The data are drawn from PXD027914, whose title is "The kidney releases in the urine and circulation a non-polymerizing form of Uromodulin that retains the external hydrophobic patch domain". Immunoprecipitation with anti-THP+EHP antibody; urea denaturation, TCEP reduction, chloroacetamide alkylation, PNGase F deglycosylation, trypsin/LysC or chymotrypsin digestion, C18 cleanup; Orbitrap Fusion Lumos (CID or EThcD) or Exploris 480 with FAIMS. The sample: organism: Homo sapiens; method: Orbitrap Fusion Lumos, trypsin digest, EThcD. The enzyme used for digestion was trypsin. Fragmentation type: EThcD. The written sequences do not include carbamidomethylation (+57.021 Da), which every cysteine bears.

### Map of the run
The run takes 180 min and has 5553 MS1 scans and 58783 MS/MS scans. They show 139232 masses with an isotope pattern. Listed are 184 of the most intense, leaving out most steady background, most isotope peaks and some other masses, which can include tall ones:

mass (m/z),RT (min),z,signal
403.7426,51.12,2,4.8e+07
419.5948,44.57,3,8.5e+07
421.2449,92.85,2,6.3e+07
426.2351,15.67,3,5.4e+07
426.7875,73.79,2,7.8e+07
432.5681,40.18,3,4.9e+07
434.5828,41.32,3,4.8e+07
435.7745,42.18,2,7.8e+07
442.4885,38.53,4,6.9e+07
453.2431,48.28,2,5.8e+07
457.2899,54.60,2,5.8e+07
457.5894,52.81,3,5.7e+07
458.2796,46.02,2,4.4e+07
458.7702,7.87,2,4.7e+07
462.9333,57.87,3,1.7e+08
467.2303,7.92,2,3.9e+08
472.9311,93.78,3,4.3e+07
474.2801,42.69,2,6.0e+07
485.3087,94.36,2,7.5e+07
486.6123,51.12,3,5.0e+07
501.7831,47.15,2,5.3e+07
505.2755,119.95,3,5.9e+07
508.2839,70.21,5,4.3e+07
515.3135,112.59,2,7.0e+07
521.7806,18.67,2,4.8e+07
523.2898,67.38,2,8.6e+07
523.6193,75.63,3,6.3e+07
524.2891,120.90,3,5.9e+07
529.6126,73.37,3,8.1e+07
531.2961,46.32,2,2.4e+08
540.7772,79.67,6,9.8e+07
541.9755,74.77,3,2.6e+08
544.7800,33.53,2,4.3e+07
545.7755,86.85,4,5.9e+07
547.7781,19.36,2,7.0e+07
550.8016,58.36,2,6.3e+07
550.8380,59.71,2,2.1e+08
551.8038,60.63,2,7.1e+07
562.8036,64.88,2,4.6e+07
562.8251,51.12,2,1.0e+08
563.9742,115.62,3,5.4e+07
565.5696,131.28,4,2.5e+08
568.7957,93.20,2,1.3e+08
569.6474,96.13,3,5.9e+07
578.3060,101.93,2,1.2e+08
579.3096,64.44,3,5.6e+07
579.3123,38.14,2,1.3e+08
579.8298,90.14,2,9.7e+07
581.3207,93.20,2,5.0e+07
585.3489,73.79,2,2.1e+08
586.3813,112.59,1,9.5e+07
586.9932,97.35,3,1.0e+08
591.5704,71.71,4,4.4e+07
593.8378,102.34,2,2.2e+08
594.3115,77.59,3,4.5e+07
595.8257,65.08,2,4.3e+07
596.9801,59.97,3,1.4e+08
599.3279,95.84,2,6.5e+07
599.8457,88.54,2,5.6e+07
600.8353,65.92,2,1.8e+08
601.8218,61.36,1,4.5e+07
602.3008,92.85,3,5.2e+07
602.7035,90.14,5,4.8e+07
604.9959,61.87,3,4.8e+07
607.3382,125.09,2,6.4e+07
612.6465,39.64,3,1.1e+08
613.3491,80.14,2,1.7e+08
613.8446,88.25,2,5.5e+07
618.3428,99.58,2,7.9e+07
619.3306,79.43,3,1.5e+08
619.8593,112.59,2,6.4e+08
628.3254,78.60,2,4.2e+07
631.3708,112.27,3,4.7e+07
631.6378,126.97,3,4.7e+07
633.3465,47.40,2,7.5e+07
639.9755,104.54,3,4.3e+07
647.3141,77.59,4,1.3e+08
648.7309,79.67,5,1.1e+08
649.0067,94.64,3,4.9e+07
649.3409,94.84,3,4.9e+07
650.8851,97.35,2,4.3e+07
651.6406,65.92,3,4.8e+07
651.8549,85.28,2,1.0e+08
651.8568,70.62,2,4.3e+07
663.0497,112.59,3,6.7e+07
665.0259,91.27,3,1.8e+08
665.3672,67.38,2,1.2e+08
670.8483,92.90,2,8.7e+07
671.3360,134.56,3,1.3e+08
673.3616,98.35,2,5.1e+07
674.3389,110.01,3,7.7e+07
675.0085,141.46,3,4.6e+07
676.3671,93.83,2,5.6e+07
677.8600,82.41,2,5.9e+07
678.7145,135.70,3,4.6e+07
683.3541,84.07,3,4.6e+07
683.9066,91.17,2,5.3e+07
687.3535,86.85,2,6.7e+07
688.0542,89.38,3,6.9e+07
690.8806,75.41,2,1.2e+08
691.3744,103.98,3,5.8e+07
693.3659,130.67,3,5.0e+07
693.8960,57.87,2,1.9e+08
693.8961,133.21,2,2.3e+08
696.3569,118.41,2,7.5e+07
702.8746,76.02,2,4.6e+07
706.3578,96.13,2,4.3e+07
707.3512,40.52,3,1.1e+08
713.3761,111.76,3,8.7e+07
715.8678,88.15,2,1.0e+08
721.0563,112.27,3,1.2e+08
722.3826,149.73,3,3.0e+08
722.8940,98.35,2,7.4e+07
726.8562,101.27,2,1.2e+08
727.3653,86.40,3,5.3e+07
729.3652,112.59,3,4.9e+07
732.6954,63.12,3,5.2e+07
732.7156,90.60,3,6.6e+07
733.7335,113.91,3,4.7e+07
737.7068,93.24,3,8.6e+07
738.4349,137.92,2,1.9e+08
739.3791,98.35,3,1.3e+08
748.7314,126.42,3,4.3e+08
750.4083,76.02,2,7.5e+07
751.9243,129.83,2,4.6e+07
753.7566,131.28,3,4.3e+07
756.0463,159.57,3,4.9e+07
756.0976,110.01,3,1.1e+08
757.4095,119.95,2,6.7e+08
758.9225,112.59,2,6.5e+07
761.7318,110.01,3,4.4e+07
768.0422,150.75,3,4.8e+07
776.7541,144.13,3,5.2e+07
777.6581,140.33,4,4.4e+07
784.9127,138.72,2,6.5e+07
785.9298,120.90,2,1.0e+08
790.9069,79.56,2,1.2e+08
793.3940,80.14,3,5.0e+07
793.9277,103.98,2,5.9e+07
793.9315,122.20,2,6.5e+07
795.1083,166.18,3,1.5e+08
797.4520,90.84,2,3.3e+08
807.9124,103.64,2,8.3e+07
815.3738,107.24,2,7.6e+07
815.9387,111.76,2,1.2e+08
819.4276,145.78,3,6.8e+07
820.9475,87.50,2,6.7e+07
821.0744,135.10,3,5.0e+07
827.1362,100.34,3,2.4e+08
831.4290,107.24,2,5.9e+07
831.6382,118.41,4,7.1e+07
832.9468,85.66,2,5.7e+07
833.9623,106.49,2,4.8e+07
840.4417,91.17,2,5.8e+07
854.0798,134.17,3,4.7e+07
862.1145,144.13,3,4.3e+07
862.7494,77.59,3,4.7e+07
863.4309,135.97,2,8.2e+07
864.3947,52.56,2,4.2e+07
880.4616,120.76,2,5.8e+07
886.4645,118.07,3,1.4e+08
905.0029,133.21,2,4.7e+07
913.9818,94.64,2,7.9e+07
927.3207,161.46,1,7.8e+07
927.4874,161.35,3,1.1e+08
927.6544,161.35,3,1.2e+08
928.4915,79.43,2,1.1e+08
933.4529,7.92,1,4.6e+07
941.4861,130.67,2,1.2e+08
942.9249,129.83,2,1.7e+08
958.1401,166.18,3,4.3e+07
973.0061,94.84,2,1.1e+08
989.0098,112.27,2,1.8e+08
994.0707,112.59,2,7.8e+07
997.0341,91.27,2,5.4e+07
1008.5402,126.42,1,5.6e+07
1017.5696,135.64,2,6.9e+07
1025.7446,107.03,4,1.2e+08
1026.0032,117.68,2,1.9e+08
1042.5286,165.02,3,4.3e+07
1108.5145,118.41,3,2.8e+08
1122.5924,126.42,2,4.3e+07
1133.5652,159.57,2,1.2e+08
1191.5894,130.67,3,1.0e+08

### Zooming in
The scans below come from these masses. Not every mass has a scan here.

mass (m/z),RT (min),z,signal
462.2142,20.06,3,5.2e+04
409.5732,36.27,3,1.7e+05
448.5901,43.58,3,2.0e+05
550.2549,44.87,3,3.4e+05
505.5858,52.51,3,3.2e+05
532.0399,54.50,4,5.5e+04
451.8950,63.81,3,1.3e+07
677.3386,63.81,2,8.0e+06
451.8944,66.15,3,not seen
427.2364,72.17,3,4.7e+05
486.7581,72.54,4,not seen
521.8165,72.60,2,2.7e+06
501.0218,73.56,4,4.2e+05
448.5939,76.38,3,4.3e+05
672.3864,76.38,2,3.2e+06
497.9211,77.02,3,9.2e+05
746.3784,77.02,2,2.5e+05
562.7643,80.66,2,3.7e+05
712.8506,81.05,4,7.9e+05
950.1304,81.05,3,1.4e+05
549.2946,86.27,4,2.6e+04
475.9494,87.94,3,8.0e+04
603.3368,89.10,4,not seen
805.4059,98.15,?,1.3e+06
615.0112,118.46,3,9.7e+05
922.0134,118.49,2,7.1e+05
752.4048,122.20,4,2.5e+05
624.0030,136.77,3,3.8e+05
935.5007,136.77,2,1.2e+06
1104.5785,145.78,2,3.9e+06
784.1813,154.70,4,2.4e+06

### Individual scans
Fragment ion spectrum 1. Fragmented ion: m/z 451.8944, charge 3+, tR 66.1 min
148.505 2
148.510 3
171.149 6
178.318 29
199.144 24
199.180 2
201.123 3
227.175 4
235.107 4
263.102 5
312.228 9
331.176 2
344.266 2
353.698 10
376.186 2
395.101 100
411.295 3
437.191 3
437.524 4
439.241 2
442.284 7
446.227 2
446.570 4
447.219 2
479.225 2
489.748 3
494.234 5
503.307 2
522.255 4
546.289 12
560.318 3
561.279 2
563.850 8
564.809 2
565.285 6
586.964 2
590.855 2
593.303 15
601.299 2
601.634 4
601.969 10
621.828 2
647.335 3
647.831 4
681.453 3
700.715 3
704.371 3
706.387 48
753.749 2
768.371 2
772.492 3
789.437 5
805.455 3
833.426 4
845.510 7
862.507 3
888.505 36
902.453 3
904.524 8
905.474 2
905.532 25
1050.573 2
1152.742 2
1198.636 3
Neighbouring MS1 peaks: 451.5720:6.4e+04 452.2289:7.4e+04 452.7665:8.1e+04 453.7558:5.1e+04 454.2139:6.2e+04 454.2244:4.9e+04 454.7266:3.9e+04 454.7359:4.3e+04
Best candidate: DFLESGKFPDAK
Certainty: fairly high, 90%
Peak assignments:
mz,ion
546.289,y(10) 2+
263.102,b(2)
833.426,z(8)
522.255,c(4)
235.107,a(2)
201.123,y(2)-NH3
489.748,y(9) 2+
376.186,b(3)
561.279,z(5)

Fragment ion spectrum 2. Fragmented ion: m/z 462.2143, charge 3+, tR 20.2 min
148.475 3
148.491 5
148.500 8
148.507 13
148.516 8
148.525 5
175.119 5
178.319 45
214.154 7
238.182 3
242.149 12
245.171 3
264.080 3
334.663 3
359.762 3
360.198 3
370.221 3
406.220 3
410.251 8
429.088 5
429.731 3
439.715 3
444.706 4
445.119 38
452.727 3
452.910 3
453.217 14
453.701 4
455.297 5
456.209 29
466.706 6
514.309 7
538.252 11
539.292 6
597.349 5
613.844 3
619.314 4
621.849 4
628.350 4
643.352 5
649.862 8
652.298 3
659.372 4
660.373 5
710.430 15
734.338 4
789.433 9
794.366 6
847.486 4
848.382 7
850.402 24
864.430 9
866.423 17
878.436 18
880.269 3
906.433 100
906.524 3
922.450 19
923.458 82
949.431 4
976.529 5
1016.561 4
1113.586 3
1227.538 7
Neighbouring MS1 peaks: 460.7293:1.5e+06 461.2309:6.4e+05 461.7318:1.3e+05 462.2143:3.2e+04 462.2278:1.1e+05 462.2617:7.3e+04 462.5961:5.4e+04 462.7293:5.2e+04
Best candidate: RADTSADNTFMR
Certainty: fairly high, 90%
Peak assignments:
mz,ion
456.209,prec-H2O 3+
538.252,z(4)
848.382,c(8)
1227.538,c(11)
466.706,b(9) 2+
175.119,y(1)
734.338,c(7)
619.314,c(6)
949.431,c(9)
245.171,c(2)
652.298,z(5)
360.198,c(3)
334.663,y(5) 2+

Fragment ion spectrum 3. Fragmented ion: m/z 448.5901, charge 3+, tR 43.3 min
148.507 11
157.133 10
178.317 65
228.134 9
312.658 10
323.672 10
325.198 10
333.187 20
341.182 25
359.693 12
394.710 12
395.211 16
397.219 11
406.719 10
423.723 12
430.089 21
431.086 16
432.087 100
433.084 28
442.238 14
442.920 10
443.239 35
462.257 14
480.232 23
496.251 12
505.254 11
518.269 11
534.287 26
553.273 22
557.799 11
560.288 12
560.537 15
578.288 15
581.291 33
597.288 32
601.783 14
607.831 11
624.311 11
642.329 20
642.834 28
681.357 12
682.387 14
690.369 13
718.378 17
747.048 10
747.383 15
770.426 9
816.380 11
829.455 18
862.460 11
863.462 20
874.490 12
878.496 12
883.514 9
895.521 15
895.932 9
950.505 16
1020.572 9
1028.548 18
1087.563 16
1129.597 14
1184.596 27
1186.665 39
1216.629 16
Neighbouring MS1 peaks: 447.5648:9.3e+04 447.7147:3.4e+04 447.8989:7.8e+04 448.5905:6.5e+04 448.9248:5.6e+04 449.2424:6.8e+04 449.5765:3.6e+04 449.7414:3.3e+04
Best candidate: LHGHLDLAALQR
Certainty: fairly high, 90%
Peak assignments:
mz,ion
1186.665,c(11)
462.257,c(4)
690.369,c(6)
874.490,c(8)
607.831,z(11) 2+
325.198,c(3)
770.426,z(7)
883.514,z(8)
1020.572,z(9)
Probably mixed in: KCLFPAAGYGTR [z=3] - y(3) 333.187, y(4) 496.251, y(5) 553.273, y(6) 624.311

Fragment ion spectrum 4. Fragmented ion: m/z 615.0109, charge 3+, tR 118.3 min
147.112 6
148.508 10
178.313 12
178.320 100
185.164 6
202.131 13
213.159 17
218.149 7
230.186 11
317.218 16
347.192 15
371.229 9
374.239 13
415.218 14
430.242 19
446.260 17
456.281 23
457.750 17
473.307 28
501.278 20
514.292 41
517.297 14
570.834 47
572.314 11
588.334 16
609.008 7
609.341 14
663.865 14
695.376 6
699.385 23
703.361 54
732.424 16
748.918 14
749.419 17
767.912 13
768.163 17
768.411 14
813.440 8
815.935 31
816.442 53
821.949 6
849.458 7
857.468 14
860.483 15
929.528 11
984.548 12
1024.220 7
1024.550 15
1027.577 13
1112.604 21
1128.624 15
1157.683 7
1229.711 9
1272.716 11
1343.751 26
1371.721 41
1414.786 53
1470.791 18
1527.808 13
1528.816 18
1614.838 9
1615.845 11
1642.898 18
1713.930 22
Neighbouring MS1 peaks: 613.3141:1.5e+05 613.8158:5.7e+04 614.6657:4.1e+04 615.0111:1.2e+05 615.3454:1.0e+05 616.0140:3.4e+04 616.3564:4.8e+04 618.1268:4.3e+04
Best candidate: IVSGVTASQALLDAAVEAK
Certainty: high, 99%
Peak assignments:
mz,ion
703.361,y(7)
1414.786,c(15)
816.442,y(8)
1371.721,z(14)
815.935,y(17) 2+
473.307,c(5)
1343.751,c(14)
456.281,b(5)
1713.930,c(18)
1112.604,z(11)
501.278,z(5)
430.242,z(4)
1470.791,z(15)
1642.898,c(17)
1528.816,z(16)+H
213.159,b(2)
446.260,y(4)
732.424,c(8)
317.218,c(3)
588.334,y(6)
860.483,c(9)
1128.624,y(11)
347.192,y(3)
517.297,y(5)
609.341,prec-H2O 3+ isotope
374.239,c(4)
202.131,z(2)
1027.577,b(11)
1527.808,z(16)
984.548,z(10)
1615.845,z(17)+H
230.186,c(2)
929.528,y(9)
572.314,z(6)
1272.716,c(13)
1614.838,z(17)
1157.683,c(12)
609.008,prec-H2O 3+
218.149,y(2)
147.112,y(1)
185.164,a(2)

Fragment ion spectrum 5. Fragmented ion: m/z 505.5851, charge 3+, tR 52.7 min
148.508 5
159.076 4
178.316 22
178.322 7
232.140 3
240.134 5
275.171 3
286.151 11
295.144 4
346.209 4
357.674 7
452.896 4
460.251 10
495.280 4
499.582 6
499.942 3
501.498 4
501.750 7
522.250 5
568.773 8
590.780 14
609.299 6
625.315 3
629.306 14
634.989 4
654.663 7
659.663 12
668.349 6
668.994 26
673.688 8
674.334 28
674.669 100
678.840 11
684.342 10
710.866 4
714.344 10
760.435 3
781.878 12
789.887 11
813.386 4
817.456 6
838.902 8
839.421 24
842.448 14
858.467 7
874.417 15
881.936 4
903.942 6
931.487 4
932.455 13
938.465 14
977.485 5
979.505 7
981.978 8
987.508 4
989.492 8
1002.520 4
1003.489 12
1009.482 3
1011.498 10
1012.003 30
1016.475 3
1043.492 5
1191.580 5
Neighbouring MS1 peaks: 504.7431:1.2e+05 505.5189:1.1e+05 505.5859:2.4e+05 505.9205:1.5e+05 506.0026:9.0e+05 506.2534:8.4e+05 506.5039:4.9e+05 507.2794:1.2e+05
Best candidate: ASVGAPLFGCDVHGK
Certainty: fairly high, 90%
Peak assignments:
mz,ion
629.306,y(12) 2+
678.840,y(13) 2+
714.344,z(14) 2+
499.582,prec-H2O 3+
817.456,c(9)
977.485,c(10)
1191.580,c(12)
240.134,b(3)-H2O
159.076,b(2)
452.896,y(13) 3+
1016.475,z(9)
760.435,c(8)
275.171,c(3)

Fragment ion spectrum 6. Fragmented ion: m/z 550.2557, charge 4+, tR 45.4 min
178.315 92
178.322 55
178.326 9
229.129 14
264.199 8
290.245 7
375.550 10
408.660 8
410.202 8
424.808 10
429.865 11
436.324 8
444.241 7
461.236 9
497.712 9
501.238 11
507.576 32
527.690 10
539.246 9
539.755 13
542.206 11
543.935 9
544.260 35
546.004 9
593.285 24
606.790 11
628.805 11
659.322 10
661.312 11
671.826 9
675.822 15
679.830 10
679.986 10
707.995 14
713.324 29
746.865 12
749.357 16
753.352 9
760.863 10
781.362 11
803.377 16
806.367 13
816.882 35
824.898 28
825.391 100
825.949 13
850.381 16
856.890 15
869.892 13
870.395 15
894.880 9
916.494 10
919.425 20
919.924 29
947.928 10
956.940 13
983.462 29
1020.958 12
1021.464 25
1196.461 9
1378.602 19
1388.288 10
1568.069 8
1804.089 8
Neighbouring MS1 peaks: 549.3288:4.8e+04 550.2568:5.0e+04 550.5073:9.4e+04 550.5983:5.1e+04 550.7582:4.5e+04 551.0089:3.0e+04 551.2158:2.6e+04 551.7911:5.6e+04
Best candidate: TDAGVHACGQVVHFDTQAER
Certainty: fairly high, 85%
Peak assignments:
mz,ion
919.924,z(16) 2+ isotope
983.462,z(18) 2+
1021.464,c(19) 2+ isotope
593.285,z(10) 2+
919.425,z(16) 2+
850.381,z(7)
870.395,z(15) 2+ isotope
856.890,c(16) 2+
806.367,c(15) 2+
869.892,z(15) 2+
1020.958,c(19) 2+
606.790,c(12) 2+
661.312,y(18) 3+
947.928,b(18) 2+
461.236,c(5)
546.004,prec-NH3 4+

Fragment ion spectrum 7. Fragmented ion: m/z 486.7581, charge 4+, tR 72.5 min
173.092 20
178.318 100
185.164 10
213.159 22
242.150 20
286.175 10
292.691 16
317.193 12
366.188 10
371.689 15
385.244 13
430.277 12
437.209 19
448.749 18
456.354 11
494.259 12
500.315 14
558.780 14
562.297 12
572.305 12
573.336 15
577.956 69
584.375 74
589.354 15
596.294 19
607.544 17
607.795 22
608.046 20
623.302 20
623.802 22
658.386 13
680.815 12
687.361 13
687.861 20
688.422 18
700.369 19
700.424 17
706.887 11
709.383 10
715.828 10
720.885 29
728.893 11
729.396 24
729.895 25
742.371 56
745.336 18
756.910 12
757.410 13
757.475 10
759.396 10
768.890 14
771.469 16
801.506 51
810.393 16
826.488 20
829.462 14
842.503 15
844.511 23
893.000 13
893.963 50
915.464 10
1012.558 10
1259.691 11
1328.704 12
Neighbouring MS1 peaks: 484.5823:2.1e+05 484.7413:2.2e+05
Best candidate: VLIIEDEEKTADYLHR
Certainty: high, 99%
Peak assignments:
mz,ion
577.956,y(14) 3+
893.963,c(15) 2+
623.802,z(10) 2+ isotope
213.159,b(2)
687.861,c(12) 2+ isotope
623.302,z(10) 2+
745.336,z(12) 2+
700.424,c(6)
558.780,z(9) 2+
829.462,c(7)
768.890,c(13) 2+
687.361,c(12) 2+
572.305,z(4)
680.815,z(11) 2+
494.259,z(8) 2+
456.354,c(4)
185.164,a(2)
Probably mixed in: TALVELISK [z=2] - b(2) 173.092, b(3) 286.175, b(4) 385.244, y(5) 589.354, y(6) 688.422, y(7) 801.506

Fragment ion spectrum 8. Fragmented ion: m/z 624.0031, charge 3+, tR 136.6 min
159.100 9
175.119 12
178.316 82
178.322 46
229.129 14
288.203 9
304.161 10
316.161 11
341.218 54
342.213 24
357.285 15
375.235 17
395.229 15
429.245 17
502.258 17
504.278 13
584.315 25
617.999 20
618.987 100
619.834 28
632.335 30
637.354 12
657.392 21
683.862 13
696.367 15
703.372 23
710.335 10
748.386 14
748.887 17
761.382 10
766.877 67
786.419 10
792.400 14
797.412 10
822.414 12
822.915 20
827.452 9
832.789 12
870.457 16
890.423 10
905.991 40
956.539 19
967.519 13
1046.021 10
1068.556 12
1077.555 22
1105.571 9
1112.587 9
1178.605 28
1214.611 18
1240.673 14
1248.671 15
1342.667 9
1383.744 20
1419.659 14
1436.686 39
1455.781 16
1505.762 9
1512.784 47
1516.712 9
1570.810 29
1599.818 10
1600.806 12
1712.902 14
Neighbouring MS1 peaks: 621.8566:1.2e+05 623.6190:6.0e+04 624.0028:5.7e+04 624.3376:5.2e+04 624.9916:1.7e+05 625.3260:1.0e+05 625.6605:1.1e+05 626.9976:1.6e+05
Best candidate: ILIDGQDIAEVAQESLR
Certainty: high, 99%
Peak assignments:
mz,ion
1512.784,c(14)
632.335,y(5)
703.372,y(6)
657.392,c(6)
617.999,prec-H2O 3+
822.915,y(15) 2+ isotope
1383.744,c(13)
956.539,c(9)
1214.611,z(11)
375.235,y(3)
357.285,c(3)
1712.902,c(16)
504.278,y(4)
1068.556,b(10)
175.119,y(1)
822.414,y(15) 2+
1599.818,c(15)
786.419,z(7)
288.203,y(2)
1342.667,z(12)
159.100,z(1)
Probably mixed in: SAQDFLVELGTEELPPK [z=3] - y(3) 341.218, b(7) 761.382, y(8) 870.457, b(8) 890.423, y(10) 1112.587, b(13) 1419.659

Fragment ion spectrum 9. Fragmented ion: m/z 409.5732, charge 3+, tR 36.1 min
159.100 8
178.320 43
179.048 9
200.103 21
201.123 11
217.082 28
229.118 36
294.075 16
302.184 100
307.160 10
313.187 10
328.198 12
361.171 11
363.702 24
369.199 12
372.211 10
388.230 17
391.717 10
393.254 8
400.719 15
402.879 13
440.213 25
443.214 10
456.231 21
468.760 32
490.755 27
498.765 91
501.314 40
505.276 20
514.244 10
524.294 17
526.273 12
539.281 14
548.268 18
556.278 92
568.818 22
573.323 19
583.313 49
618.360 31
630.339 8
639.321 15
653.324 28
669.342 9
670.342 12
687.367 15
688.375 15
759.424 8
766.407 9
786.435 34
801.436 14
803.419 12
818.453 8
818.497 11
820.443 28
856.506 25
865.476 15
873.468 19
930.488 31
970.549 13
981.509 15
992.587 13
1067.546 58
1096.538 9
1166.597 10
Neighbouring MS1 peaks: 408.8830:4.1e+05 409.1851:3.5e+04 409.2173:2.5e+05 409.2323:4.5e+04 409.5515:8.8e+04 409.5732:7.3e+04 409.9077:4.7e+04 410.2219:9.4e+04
Best candidate: KCPQVLLNVR
Certainty: medium, 70%
Alternatives: KCPQVLINVR - very low, 20%
Peak assignments (top candidate):
mz,ion
501.314,y(4)
856.506,c(7)
363.702,b(6) 2+
388.230,y(3)
970.549,c(8)
514.244,b(4)
307.160,b(5) 2+
372.211,z(3)
159.100,z(1)
630.339,c(5)
Probably mixed in: IDDVINVSGHR [z=3] - b(2) 229.118, y(3) 369.199, b(4) 443.214, y(4) 456.231, y(6) 669.342, b(6) 670.342

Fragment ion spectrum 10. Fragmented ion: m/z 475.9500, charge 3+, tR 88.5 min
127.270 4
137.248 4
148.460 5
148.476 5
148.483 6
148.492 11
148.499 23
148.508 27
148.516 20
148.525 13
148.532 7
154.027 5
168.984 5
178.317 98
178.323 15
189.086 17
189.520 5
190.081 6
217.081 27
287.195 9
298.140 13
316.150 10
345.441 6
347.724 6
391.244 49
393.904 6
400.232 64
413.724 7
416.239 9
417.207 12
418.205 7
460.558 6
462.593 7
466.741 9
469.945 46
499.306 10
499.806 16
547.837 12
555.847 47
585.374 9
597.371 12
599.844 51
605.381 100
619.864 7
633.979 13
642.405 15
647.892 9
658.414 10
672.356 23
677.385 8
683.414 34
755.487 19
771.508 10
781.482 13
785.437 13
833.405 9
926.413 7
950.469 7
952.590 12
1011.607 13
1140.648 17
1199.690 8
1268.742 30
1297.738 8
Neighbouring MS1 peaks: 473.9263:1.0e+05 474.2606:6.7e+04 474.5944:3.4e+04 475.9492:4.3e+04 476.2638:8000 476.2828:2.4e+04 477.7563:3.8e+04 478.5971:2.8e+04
Best candidate: DTVLPEIIIEKR
Certainty: low, 50%
Alternatives: DTVLPEILIEKR - low, 50%
Peak assignments (top candidate):
mz,ion
605.381,y(10) 2+
555.847,y(9) 2+
469.945,prec-H2O 3+
1268.742,c(11)
217.081,b(2)
672.356,c(6)
755.487,z(6)
1140.648,c(10)
189.086,a(2)
642.405,z(5)
298.140,b(3)-H2O
785.437,c(7)
1011.607,c(9)
547.837,z(9) 2+
597.371,z(10) 2+
499.306,y(8) 2+
316.150,b(3)
771.508,y(6)
647.892,z(11) 2+
287.195,z(2)
416.239,z(3)

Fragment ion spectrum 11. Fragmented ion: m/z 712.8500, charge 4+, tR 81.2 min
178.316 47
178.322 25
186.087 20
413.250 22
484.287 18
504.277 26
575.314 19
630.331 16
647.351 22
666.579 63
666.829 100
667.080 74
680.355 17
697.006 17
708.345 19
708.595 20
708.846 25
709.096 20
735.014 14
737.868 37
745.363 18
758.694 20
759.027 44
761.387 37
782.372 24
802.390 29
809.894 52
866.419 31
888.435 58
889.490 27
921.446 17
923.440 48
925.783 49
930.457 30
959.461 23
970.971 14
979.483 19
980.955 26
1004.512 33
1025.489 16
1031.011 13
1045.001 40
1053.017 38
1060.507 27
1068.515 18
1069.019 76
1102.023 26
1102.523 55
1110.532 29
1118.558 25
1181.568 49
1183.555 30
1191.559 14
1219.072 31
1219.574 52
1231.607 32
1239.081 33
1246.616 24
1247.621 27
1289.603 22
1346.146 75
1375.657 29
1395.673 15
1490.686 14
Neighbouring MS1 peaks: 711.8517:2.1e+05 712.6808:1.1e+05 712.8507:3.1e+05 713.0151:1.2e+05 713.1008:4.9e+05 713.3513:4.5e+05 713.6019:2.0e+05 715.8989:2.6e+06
Best candidate: GQPLAYNKDNQEDKEPLFDAADTLR
Certainty: high, 99%
Peak assignments:
mz,ion
666.829,y(23) 4+ isotope
1346.146,c(24) 2+
667.080,y(23) 4+ 2nd isotope
666.579,y(23) 4+
888.435,y(23) 3+
1102.523,b(19) 2+ isotope
1219.574,z(21) 2+ isotope
809.894,c(14) 2+
925.783,z(24) 3+
1181.568,c(21) 2+
923.440,z(16) 2+
759.027,b(20) 3+ isotope
1045.001,z(18) 2+
1053.017,y(18) 2+
737.868,z(13) 2+
1239.081,c(22) 2+
1004.512,c(9)
1231.607,z(11)
866.419,z(15) 2+
1219.072,z(21) 2+
1183.555,z(20) 2+
1110.532,c(19) 2+
802.390,z(14) 2+
1375.657,c(12)
889.490,c(8)
1247.621,y(11)
980.955,z(17) 2+
504.277,y(4)
1102.023,b(19) 2+
708.846,prec-NH3 4+ isotope
1118.558,c(10)
1246.616,c(11)
782.372,b(21) 3+
413.250,c(4)
647.351,c(6)
1289.603,c(23) 2+
758.694,b(20) 3+
186.087,b(2)
708.595,prec-NH3 4+
709.096,prec-NH3 4+ 2nd isotope
979.483,c(17) 2+
708.345,prec-H2O 4+
575.314,y(5)
484.287,c(5)
745.363,z(7)
680.355,z(12) 2+
697.006,z(18) 3+
970.971,b(17) 2+
1191.559,y(20) 2+
735.014,b(19) 3+
1490.686,c(13)

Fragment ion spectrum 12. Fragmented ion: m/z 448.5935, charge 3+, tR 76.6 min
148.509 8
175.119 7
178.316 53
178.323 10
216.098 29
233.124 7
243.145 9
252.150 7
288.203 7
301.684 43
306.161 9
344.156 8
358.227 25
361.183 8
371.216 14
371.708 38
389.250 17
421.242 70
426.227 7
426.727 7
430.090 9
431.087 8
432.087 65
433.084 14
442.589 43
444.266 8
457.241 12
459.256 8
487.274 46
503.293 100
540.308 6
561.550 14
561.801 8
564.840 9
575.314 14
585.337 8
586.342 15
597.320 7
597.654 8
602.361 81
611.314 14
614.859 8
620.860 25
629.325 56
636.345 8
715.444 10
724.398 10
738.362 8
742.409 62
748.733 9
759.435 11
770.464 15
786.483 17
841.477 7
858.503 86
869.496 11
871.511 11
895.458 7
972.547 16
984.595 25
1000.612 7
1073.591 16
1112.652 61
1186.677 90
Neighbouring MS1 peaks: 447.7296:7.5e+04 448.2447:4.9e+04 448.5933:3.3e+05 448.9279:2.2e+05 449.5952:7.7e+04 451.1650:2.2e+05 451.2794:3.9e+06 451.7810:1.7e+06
Best candidate: SQQITAIVNTIR
Certainty: high, 99%
Peak assignments:
mz,ion
503.293,y(4)
1186.677,c(11)
858.503,c(8)
602.361,y(5)
742.409,b(7)
1112.652,z(10)
629.325,b(6)
487.274,z(4)
442.589,prec-H2O 3+
301.684,y(5) 2+
216.098,b(2)
620.860,z(11) 2+
358.227,y(6) 2+
984.595,z(9)
786.483,y(7)
389.250,y(3)
972.547,c(9)
1073.591,c(10)
586.342,z(5)
770.464,z(7)
575.314,c(5)
611.314,b(6)-H2O
457.241,b(4)
759.435,c(7)
871.511,z(8)
715.444,y(6)
724.398,b(7)-H2O
564.840,y(10) 2+
243.145,y(4)-H2O 2+
361.183,c(3)
344.156,b(3)
444.266,y(8) 2+
585.337,y(5)-NH3
1000.612,y(9)
288.203,y(2)
175.119,y(1)
841.477,b(8)
252.150,y(4) 2+
233.124,c(2)

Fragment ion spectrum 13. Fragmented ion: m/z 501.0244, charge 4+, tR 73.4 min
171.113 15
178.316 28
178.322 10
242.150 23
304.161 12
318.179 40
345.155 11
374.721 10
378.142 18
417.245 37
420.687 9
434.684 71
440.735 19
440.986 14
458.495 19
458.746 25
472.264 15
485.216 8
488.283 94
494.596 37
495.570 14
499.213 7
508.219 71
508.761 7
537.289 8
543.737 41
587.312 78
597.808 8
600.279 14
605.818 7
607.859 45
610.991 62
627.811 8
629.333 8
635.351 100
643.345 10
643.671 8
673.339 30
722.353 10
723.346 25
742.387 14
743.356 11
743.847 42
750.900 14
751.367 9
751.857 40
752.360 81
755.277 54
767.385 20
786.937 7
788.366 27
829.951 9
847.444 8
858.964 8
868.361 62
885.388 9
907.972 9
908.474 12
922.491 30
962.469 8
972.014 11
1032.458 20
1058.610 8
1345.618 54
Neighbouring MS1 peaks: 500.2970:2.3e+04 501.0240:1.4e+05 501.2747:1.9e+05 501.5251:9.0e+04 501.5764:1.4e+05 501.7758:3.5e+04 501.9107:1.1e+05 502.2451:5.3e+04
Best candidate: GLAPINPQHIRDEISGGAR
Certainty: fairly high, 90%
Peak assignments:
mz,ion
587.312,y(16) 3+
610.991,y(17) 3+
607.859,c(11) 2+
922.491,c(18) 2+
673.339,z(7)
788.366,z(8)
458.746,y(17) 4+ isotope
242.150,b(3)
767.385,z(14) 2+
440.735,y(16) 4+
458.495,y(17) 4+
171.113,b(2)
440.986,y(16) 4+ isotope
908.474,z(17) 2+ isotope
643.345,z(18) 3+
907.972,z(17) 2+
829.951,c(15) 2+
597.808,z(11) 2+
1058.610,c(10)
537.289,y(10) 2+
605.818,y(11) 2+

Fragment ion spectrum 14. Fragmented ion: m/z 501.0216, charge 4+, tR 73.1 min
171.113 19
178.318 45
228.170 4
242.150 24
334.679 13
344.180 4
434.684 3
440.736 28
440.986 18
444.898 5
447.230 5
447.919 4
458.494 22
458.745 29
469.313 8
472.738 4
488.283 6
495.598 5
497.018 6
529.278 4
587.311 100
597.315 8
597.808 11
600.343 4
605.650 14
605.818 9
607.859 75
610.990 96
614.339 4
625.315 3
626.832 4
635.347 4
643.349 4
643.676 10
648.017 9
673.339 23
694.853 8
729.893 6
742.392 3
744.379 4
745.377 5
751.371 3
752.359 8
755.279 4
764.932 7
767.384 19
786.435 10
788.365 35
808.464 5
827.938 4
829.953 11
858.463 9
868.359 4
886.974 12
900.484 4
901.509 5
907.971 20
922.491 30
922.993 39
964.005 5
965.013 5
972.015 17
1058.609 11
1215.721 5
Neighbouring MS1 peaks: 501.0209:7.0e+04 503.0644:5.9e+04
The same precursor as scan 13 and at about the same time. Shared peaks include that scan's y(17) 3+, y(17) 4+, z(7), z(8), z(11) 2+, z(14) 2+, z(17) 2+ and z(18) 3+.
Best candidate: GLAPINPQHIRDEISGGAR
Certainty: high, 99%
Peak assignments:
mz,ion
587.311,y(16) 3+
610.990,y(17) 3+
607.859,c(11) 2+
922.993,c(18) 2+ isotope
788.365,z(8)
922.491,c(18) 2+
458.745,y(17) 4+ isotope
440.736,y(16) 4+
242.150,b(3)
673.339,z(7)
458.494,y(17) 4+
907.971,z(17) 2+
171.113,b(2)
767.384,z(14) 2+
440.986,y(16) 4+ isotope
605.650,z(17) 3+
886.974,c(17) 2+
597.808,z(11) 2+
829.953,c(15) 2+
1058.609,c(10)
786.435,c(14) 2+
858.463,c(16) 2+
605.818,y(11) 2+
469.313,c(5)
729.893,c(13) 2+
808.464,c(8)
447.230,y(5)
964.005,y(18)-NH3 2+
472.738,z(9) 2+
643.349,z(18) 3+
344.180,z(4)
529.278,z(10) 2+

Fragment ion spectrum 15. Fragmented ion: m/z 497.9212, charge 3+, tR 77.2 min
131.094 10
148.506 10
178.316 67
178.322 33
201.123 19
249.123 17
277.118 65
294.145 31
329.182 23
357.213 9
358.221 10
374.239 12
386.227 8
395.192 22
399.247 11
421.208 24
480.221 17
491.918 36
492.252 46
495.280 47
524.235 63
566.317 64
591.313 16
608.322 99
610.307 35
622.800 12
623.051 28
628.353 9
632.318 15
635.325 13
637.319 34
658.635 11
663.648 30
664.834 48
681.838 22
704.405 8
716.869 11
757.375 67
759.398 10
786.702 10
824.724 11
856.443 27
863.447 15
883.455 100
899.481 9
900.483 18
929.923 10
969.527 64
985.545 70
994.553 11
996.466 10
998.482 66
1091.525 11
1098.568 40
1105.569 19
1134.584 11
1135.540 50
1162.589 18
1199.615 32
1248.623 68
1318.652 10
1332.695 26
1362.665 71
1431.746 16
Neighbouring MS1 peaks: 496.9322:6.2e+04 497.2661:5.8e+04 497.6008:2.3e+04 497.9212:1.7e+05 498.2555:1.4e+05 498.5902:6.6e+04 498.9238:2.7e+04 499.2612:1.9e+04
Best candidate: FETEIVFDHINK
Certainty: high, 99%
Peak assignments:
mz,ion
883.455,c(7)
608.322,y(10) 2+
1362.665,c(11)
985.545,y(8)
1248.623,c(10)
757.375,z(6)
998.482,c(8)
277.118,b(2)
969.527,z(8)
524.235,c(4)
1135.540,c(9)
664.834,z(11) 2+
495.280,z(4)
492.252,prec-H2O 3+ isotope
1098.568,z(9)
491.918,prec-H2O 3+
610.307,z(5)
637.319,c(5)
1199.615,z(10)
294.145,c(2)
856.443,z(7)
395.192,c(3)
681.838,c(11) 2+
249.123,a(2)
480.221,DHIN internal
374.239,y(3)
131.094,z(1)
358.221,z(3)
357.213,y(3)-NH3

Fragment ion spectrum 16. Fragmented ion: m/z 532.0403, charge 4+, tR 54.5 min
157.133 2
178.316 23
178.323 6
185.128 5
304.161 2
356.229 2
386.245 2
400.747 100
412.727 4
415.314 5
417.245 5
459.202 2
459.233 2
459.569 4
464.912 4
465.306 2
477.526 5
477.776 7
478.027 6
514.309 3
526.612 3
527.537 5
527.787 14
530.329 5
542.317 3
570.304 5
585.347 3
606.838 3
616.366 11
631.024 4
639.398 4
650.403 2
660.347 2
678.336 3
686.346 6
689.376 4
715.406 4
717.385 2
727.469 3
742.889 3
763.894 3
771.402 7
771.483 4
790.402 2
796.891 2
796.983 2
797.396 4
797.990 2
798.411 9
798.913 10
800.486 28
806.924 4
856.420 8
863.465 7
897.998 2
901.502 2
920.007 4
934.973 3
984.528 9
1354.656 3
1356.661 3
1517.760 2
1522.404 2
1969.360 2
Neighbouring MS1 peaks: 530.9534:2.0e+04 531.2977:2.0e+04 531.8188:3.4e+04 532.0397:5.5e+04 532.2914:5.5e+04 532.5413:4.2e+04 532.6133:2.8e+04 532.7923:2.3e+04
Best candidate: KLRDAGITPNEGSANAILER
Certainty: high, 99%
Peak assignments:
mz,ion
527.787,prec-NH3 4+
798.913,z(16) 2+
798.411,b(16) 2+
984.528,c(19) 2+
856.420,z(17) 2+
771.402,y(15) 2+
863.465,c(17) 2+
686.346,y(13) 2+
417.245,y(3)
527.537,prec-H2O 4+
415.314,c(3)
530.329,y(4)
570.304,b(17) 3+
806.924,y(16) 2+
771.483,c(7)
920.007,c(18) 2+
715.406,y(6)
585.347,z(5)
542.317,c(10) 2+
606.838,c(11) 2+
678.336,z(13) 2+
514.309,z(4)
742.889,y(14) 2+
1354.656,y(13)-NH3
386.245,c(7) 2+
304.161,y(2)

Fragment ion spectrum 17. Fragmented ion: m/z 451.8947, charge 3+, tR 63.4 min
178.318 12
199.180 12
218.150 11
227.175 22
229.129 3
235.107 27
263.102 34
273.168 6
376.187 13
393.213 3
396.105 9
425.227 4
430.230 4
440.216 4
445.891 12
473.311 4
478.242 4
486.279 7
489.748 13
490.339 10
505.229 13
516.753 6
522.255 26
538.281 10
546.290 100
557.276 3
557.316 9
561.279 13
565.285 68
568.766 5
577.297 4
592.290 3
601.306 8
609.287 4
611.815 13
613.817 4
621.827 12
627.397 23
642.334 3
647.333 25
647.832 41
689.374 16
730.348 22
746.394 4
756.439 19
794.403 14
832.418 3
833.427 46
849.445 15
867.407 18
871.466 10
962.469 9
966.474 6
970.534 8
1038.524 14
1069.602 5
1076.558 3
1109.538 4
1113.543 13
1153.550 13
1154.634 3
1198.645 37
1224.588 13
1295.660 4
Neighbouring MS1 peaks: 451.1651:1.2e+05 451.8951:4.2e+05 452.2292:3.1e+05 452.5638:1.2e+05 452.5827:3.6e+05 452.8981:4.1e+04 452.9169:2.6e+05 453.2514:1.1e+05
Same precursor as scan 1, but 3 min earlier. The peaks in common include that scan's b(2), b(3), c(4), y(9) 2+, y(10) 2+, z(5) and z(8).
Best candidate: DFLESGKFPDAK
Certainty: high, 99%
Peak assignments:
mz,ion
546.290,y(10) 2+
833.427,z(8)
263.102,b(2)
235.107,a(2)
522.255,c(4)
689.374,z(6)
849.445,y(8)
794.403,c(7)
1038.524,c(9)
611.815,z(11) 2+
505.229,b(4)
561.279,z(5)
1224.588,c(11)
489.748,y(9) 2+
376.187,b(3)
1153.550,c(10)
445.891,prec-H2O 3+
218.150,y(2)
538.281,z(10) 2+
962.469,z(9)
568.766,b(10) 2+
425.227,y(8) 2+
609.287,c(5)
577.297,y(5)
430.230,y(4)
746.394,z(7)
1076.558,z(10)+H
393.213,c(3)
832.418,y(8)-NH3

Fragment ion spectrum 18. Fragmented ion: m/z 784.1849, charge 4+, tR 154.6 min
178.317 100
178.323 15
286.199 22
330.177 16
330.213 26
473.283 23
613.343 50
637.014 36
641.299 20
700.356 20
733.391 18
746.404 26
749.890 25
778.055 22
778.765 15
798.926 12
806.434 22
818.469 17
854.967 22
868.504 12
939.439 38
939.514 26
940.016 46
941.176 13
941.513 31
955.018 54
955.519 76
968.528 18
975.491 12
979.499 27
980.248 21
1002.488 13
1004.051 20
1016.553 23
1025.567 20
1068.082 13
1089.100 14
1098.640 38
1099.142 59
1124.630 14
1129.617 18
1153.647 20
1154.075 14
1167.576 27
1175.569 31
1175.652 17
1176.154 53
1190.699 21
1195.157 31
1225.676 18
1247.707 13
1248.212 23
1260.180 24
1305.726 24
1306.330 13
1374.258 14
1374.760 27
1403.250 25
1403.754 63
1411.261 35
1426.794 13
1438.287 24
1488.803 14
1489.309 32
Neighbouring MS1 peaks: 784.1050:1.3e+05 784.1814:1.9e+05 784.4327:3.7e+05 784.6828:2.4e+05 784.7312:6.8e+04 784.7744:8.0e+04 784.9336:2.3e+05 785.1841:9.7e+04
Best candidate: AGALTVSELAAAGLPSLLVPLPHAIDDHQTR
Certainty: high, 99%
Peak assignments:
mz,ion
955.519,y(17) 2+ isotope
1403.754,z(27) 2+ isotope
1099.142,c(23) 2+ isotope
955.018,y(17) 2+
1098.640,c(23) 2+
939.439,z(8)
637.014,y(17) 3+
1411.261,y(27) 2+
1489.309,c(30) 2+ isotope
941.513,y(27) 3+ isotope
1195.157,z(23) 2+
1374.760,c(28) 2+ isotope
330.213,c(4)
746.404,c(8)
749.890,y(13) 2+
1403.250,z(27) 2+
1438.287,c(29) 2+
1305.726,c(27) 2+
1248.212,c(26) 2+
854.967,z(15) 2+
806.434,y(14) 2+
1190.699,c(25) 2+
700.356,y(12) 2+
641.299,z(5)+H
1129.617,c(13)
1225.676,b(14)
1374.258,c(28) 2+
1488.803,c(30) 2+
941.176,y(27) 3+
1426.794,c(16)

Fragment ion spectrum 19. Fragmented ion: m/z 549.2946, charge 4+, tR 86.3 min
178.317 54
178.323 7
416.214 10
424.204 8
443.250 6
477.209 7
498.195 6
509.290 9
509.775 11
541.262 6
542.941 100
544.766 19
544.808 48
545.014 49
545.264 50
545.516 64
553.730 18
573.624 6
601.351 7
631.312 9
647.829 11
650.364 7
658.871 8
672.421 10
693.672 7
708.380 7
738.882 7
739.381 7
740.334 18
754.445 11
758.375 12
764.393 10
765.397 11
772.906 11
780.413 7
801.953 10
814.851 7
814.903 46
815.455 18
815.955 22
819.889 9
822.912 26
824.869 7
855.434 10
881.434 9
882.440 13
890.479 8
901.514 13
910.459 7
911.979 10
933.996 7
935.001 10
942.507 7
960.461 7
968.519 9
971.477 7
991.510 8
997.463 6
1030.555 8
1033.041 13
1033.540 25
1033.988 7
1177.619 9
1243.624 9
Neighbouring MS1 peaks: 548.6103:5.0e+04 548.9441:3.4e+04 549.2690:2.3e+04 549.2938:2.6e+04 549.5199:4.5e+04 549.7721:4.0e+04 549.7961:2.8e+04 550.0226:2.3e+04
Best candidate: VPDSKPIFEFNPSHPLIEK
Certainty: fairly high, 90%
Peak assignments:
mz,ion
1033.540,c(18) 2+ isotope
901.514,c(8)
1033.041,c(18) 2+
647.829,z(11) 2+
509.775,z(9) 2+
754.445,c(7)
911.979,c(16) 2+
855.434,c(15) 2+
416.214,c(4)
968.519,c(17) 2+
1177.619,c(10)
991.510,z(17) 2+
890.479,z(15) 2+
1030.555,c(9)
933.996,z(16) 2+

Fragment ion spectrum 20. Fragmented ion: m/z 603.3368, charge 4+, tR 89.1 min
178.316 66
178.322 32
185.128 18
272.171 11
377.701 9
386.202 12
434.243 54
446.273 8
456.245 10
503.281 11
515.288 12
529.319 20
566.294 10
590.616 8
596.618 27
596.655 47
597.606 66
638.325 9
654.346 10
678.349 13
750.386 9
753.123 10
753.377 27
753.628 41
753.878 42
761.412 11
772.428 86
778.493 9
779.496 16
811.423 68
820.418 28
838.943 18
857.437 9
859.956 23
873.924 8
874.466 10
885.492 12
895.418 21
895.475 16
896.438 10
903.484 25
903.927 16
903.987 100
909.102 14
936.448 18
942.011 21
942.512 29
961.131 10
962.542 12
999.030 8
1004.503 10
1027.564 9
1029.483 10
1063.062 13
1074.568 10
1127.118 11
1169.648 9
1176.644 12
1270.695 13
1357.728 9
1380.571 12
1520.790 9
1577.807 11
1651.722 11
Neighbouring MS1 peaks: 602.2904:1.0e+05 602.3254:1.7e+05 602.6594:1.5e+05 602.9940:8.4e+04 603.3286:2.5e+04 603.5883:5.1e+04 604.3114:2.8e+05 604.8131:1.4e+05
Best candidate: LRGANNQIPIIMLTAKGDELSR
Certainty: fairly high, 90%
Peak assignments:
mz,ion
772.428,y(14) 2+
434.243,b(8) 2+
942.512,z(17) 2+ isotope
942.011,z(17) 2+
529.319,c(5)
1063.062,z(20) 2+
962.542,c(18) 2+
515.288,y(14) 3+
1127.118,c(21) 2+
377.701,b(7) 2+
999.030,z(18) 2+

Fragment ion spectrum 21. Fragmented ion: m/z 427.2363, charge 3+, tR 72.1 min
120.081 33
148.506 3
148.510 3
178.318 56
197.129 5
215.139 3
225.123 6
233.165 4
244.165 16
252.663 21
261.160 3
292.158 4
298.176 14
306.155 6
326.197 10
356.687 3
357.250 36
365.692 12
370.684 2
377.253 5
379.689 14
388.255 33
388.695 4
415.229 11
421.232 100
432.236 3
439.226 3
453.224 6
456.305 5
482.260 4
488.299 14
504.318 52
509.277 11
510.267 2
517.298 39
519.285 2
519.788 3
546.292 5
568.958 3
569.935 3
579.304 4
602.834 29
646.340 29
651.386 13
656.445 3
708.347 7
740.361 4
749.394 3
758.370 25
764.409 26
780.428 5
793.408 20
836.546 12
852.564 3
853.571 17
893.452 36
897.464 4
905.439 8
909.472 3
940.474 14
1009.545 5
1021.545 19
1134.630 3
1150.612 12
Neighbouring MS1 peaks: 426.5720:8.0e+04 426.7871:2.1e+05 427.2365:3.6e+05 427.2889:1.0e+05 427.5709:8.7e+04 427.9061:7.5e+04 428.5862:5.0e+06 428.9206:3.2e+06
Best candidate: ELKEEFFLPK
Certainty: high, 99%
Peak assignments:
mz,ion
421.232,prec-H2O 3+
504.318,y(4)
517.298,c(4)
357.250,y(3)
893.452,z(7)
388.255,c(3)
120.081,immonium F
646.340,c(5)
764.409,z(6)
758.370,b(6)-H2O
252.663,y(4) 2+
793.408,c(6)
1021.545,z(8)
244.165,y(2)
379.689,b(6)-H2O 2+
488.299,z(4)
940.474,c(7)
651.386,y(5)
1150.612,c(9)
326.197,y(5) 2+
905.439,b(7)-H2O
453.224,b(7)-H2O 2+
225.123,b(2)-H2O
306.155,b(5)-H2O 2+
780.428,y(6)
388.695,b(6) 2+
482.260,b(4)-H2O
233.165,FL-CO internal
909.472,y(7)
215.139,a(2)
519.788,y(8) 2+ isotope
1134.630,z(9)
261.160,FL internal
519.285,y(8) 2+

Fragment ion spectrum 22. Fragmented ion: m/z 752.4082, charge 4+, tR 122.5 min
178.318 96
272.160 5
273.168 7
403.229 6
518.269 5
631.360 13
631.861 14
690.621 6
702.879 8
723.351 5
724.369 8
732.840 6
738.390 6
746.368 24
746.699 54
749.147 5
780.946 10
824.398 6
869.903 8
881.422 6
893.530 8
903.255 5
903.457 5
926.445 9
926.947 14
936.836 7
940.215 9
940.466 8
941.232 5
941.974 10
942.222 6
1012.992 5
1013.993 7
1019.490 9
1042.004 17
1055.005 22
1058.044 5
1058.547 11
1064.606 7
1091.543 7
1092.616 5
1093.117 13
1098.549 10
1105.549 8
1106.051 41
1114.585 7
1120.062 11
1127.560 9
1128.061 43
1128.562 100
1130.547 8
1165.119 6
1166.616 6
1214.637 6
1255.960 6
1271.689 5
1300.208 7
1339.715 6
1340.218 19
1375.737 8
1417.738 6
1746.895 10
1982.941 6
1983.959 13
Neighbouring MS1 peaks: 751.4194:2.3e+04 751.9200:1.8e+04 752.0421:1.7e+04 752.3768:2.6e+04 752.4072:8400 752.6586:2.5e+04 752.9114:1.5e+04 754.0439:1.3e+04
Best candidate: TVTCPFTGEVLAAVPSVRPDITVIHAQK
Certainty: fairly high, 90%
Peak assignments:
mz,ion
631.861,z(11) 2+ isotope
631.360,z(11) 2+
1093.117,z(21) 2+ isotope
1058.547,c(20) 2+ isotope
780.946,y(14) 2+
1746.895,c(17)
893.530,z(8)
1114.585,c(21) 2+
824.398,c(7)
881.422,c(8)
1165.119,c(22) 2+
1214.637,c(23) 2+
1339.715,c(25) 2+
1058.044,c(20) 2+
1092.616,z(21) 2+
723.351,c(6)

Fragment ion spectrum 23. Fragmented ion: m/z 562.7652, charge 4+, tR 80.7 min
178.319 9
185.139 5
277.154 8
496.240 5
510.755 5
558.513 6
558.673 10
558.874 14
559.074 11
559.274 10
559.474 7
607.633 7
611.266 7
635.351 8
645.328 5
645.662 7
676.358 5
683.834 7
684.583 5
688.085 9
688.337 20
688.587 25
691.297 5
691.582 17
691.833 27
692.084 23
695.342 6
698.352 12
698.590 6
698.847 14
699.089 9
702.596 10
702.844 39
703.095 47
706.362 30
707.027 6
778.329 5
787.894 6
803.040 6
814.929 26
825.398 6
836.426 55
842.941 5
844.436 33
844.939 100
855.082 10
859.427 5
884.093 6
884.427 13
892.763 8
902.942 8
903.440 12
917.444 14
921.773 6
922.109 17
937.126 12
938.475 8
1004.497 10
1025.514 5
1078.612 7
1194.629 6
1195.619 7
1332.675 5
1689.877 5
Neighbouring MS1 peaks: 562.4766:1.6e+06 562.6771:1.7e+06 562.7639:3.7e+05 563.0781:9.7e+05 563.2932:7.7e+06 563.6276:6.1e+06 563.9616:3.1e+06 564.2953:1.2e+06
Best candidate: no peptide assigned

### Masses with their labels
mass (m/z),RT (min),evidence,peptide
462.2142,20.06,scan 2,RADTSADNTFMR
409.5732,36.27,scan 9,KCPQVLLNVR (I or L uncertain)
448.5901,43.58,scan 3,LHGHLDLAALQR
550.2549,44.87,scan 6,TDAGVHACGQVVHFDTQAER
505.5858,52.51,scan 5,ASVGAPLFGCDVHGK
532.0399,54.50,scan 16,KLRDAGITPNEGSANAILER
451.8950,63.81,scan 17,DFLESGKFPDAK
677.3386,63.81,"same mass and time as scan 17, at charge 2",DFLESGKFPDAK
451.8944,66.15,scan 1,DFLESGKFPDAK
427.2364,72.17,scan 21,ELKEEFFLPK
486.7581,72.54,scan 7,VLIIEDEEKTADYLHR
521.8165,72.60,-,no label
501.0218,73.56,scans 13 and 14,GLAPINPQHIRDEISGGAR
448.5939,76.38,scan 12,SQQITAIVNTIR
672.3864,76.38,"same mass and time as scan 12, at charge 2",SQQITAIVNTIR
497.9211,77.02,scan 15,FETEIVFDHINK
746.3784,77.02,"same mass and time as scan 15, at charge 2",FETEIVFDHINK
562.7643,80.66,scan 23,no label
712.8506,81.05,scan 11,GQPLAYNKDNQEDKEPLFDAADTLR
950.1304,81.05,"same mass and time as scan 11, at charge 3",GQPLAYNKDNQEDKEPLFDAADTLR
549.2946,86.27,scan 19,VPDSKPIFEFNPSHPLIEK
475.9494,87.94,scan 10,DTVLPEIIIEKR (I or L uncertain)
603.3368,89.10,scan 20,LRGANNQIPIIMLTAKGDELSR
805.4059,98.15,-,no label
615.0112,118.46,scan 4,IVSGVTASQALLDAAVEAK
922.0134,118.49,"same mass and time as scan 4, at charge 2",IVSGVTASQALLDAAVEAK
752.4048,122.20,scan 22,TVTCPFTGEVLAAVPSVRPDITVIHAQK
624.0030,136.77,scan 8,ILIDGQDIAEVAQESLR
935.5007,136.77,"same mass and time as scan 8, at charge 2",ILIDGQDIAEVAQESLR
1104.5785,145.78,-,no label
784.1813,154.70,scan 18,AGALTVSELAAAGLPSLLVPLPHAIDDHQTR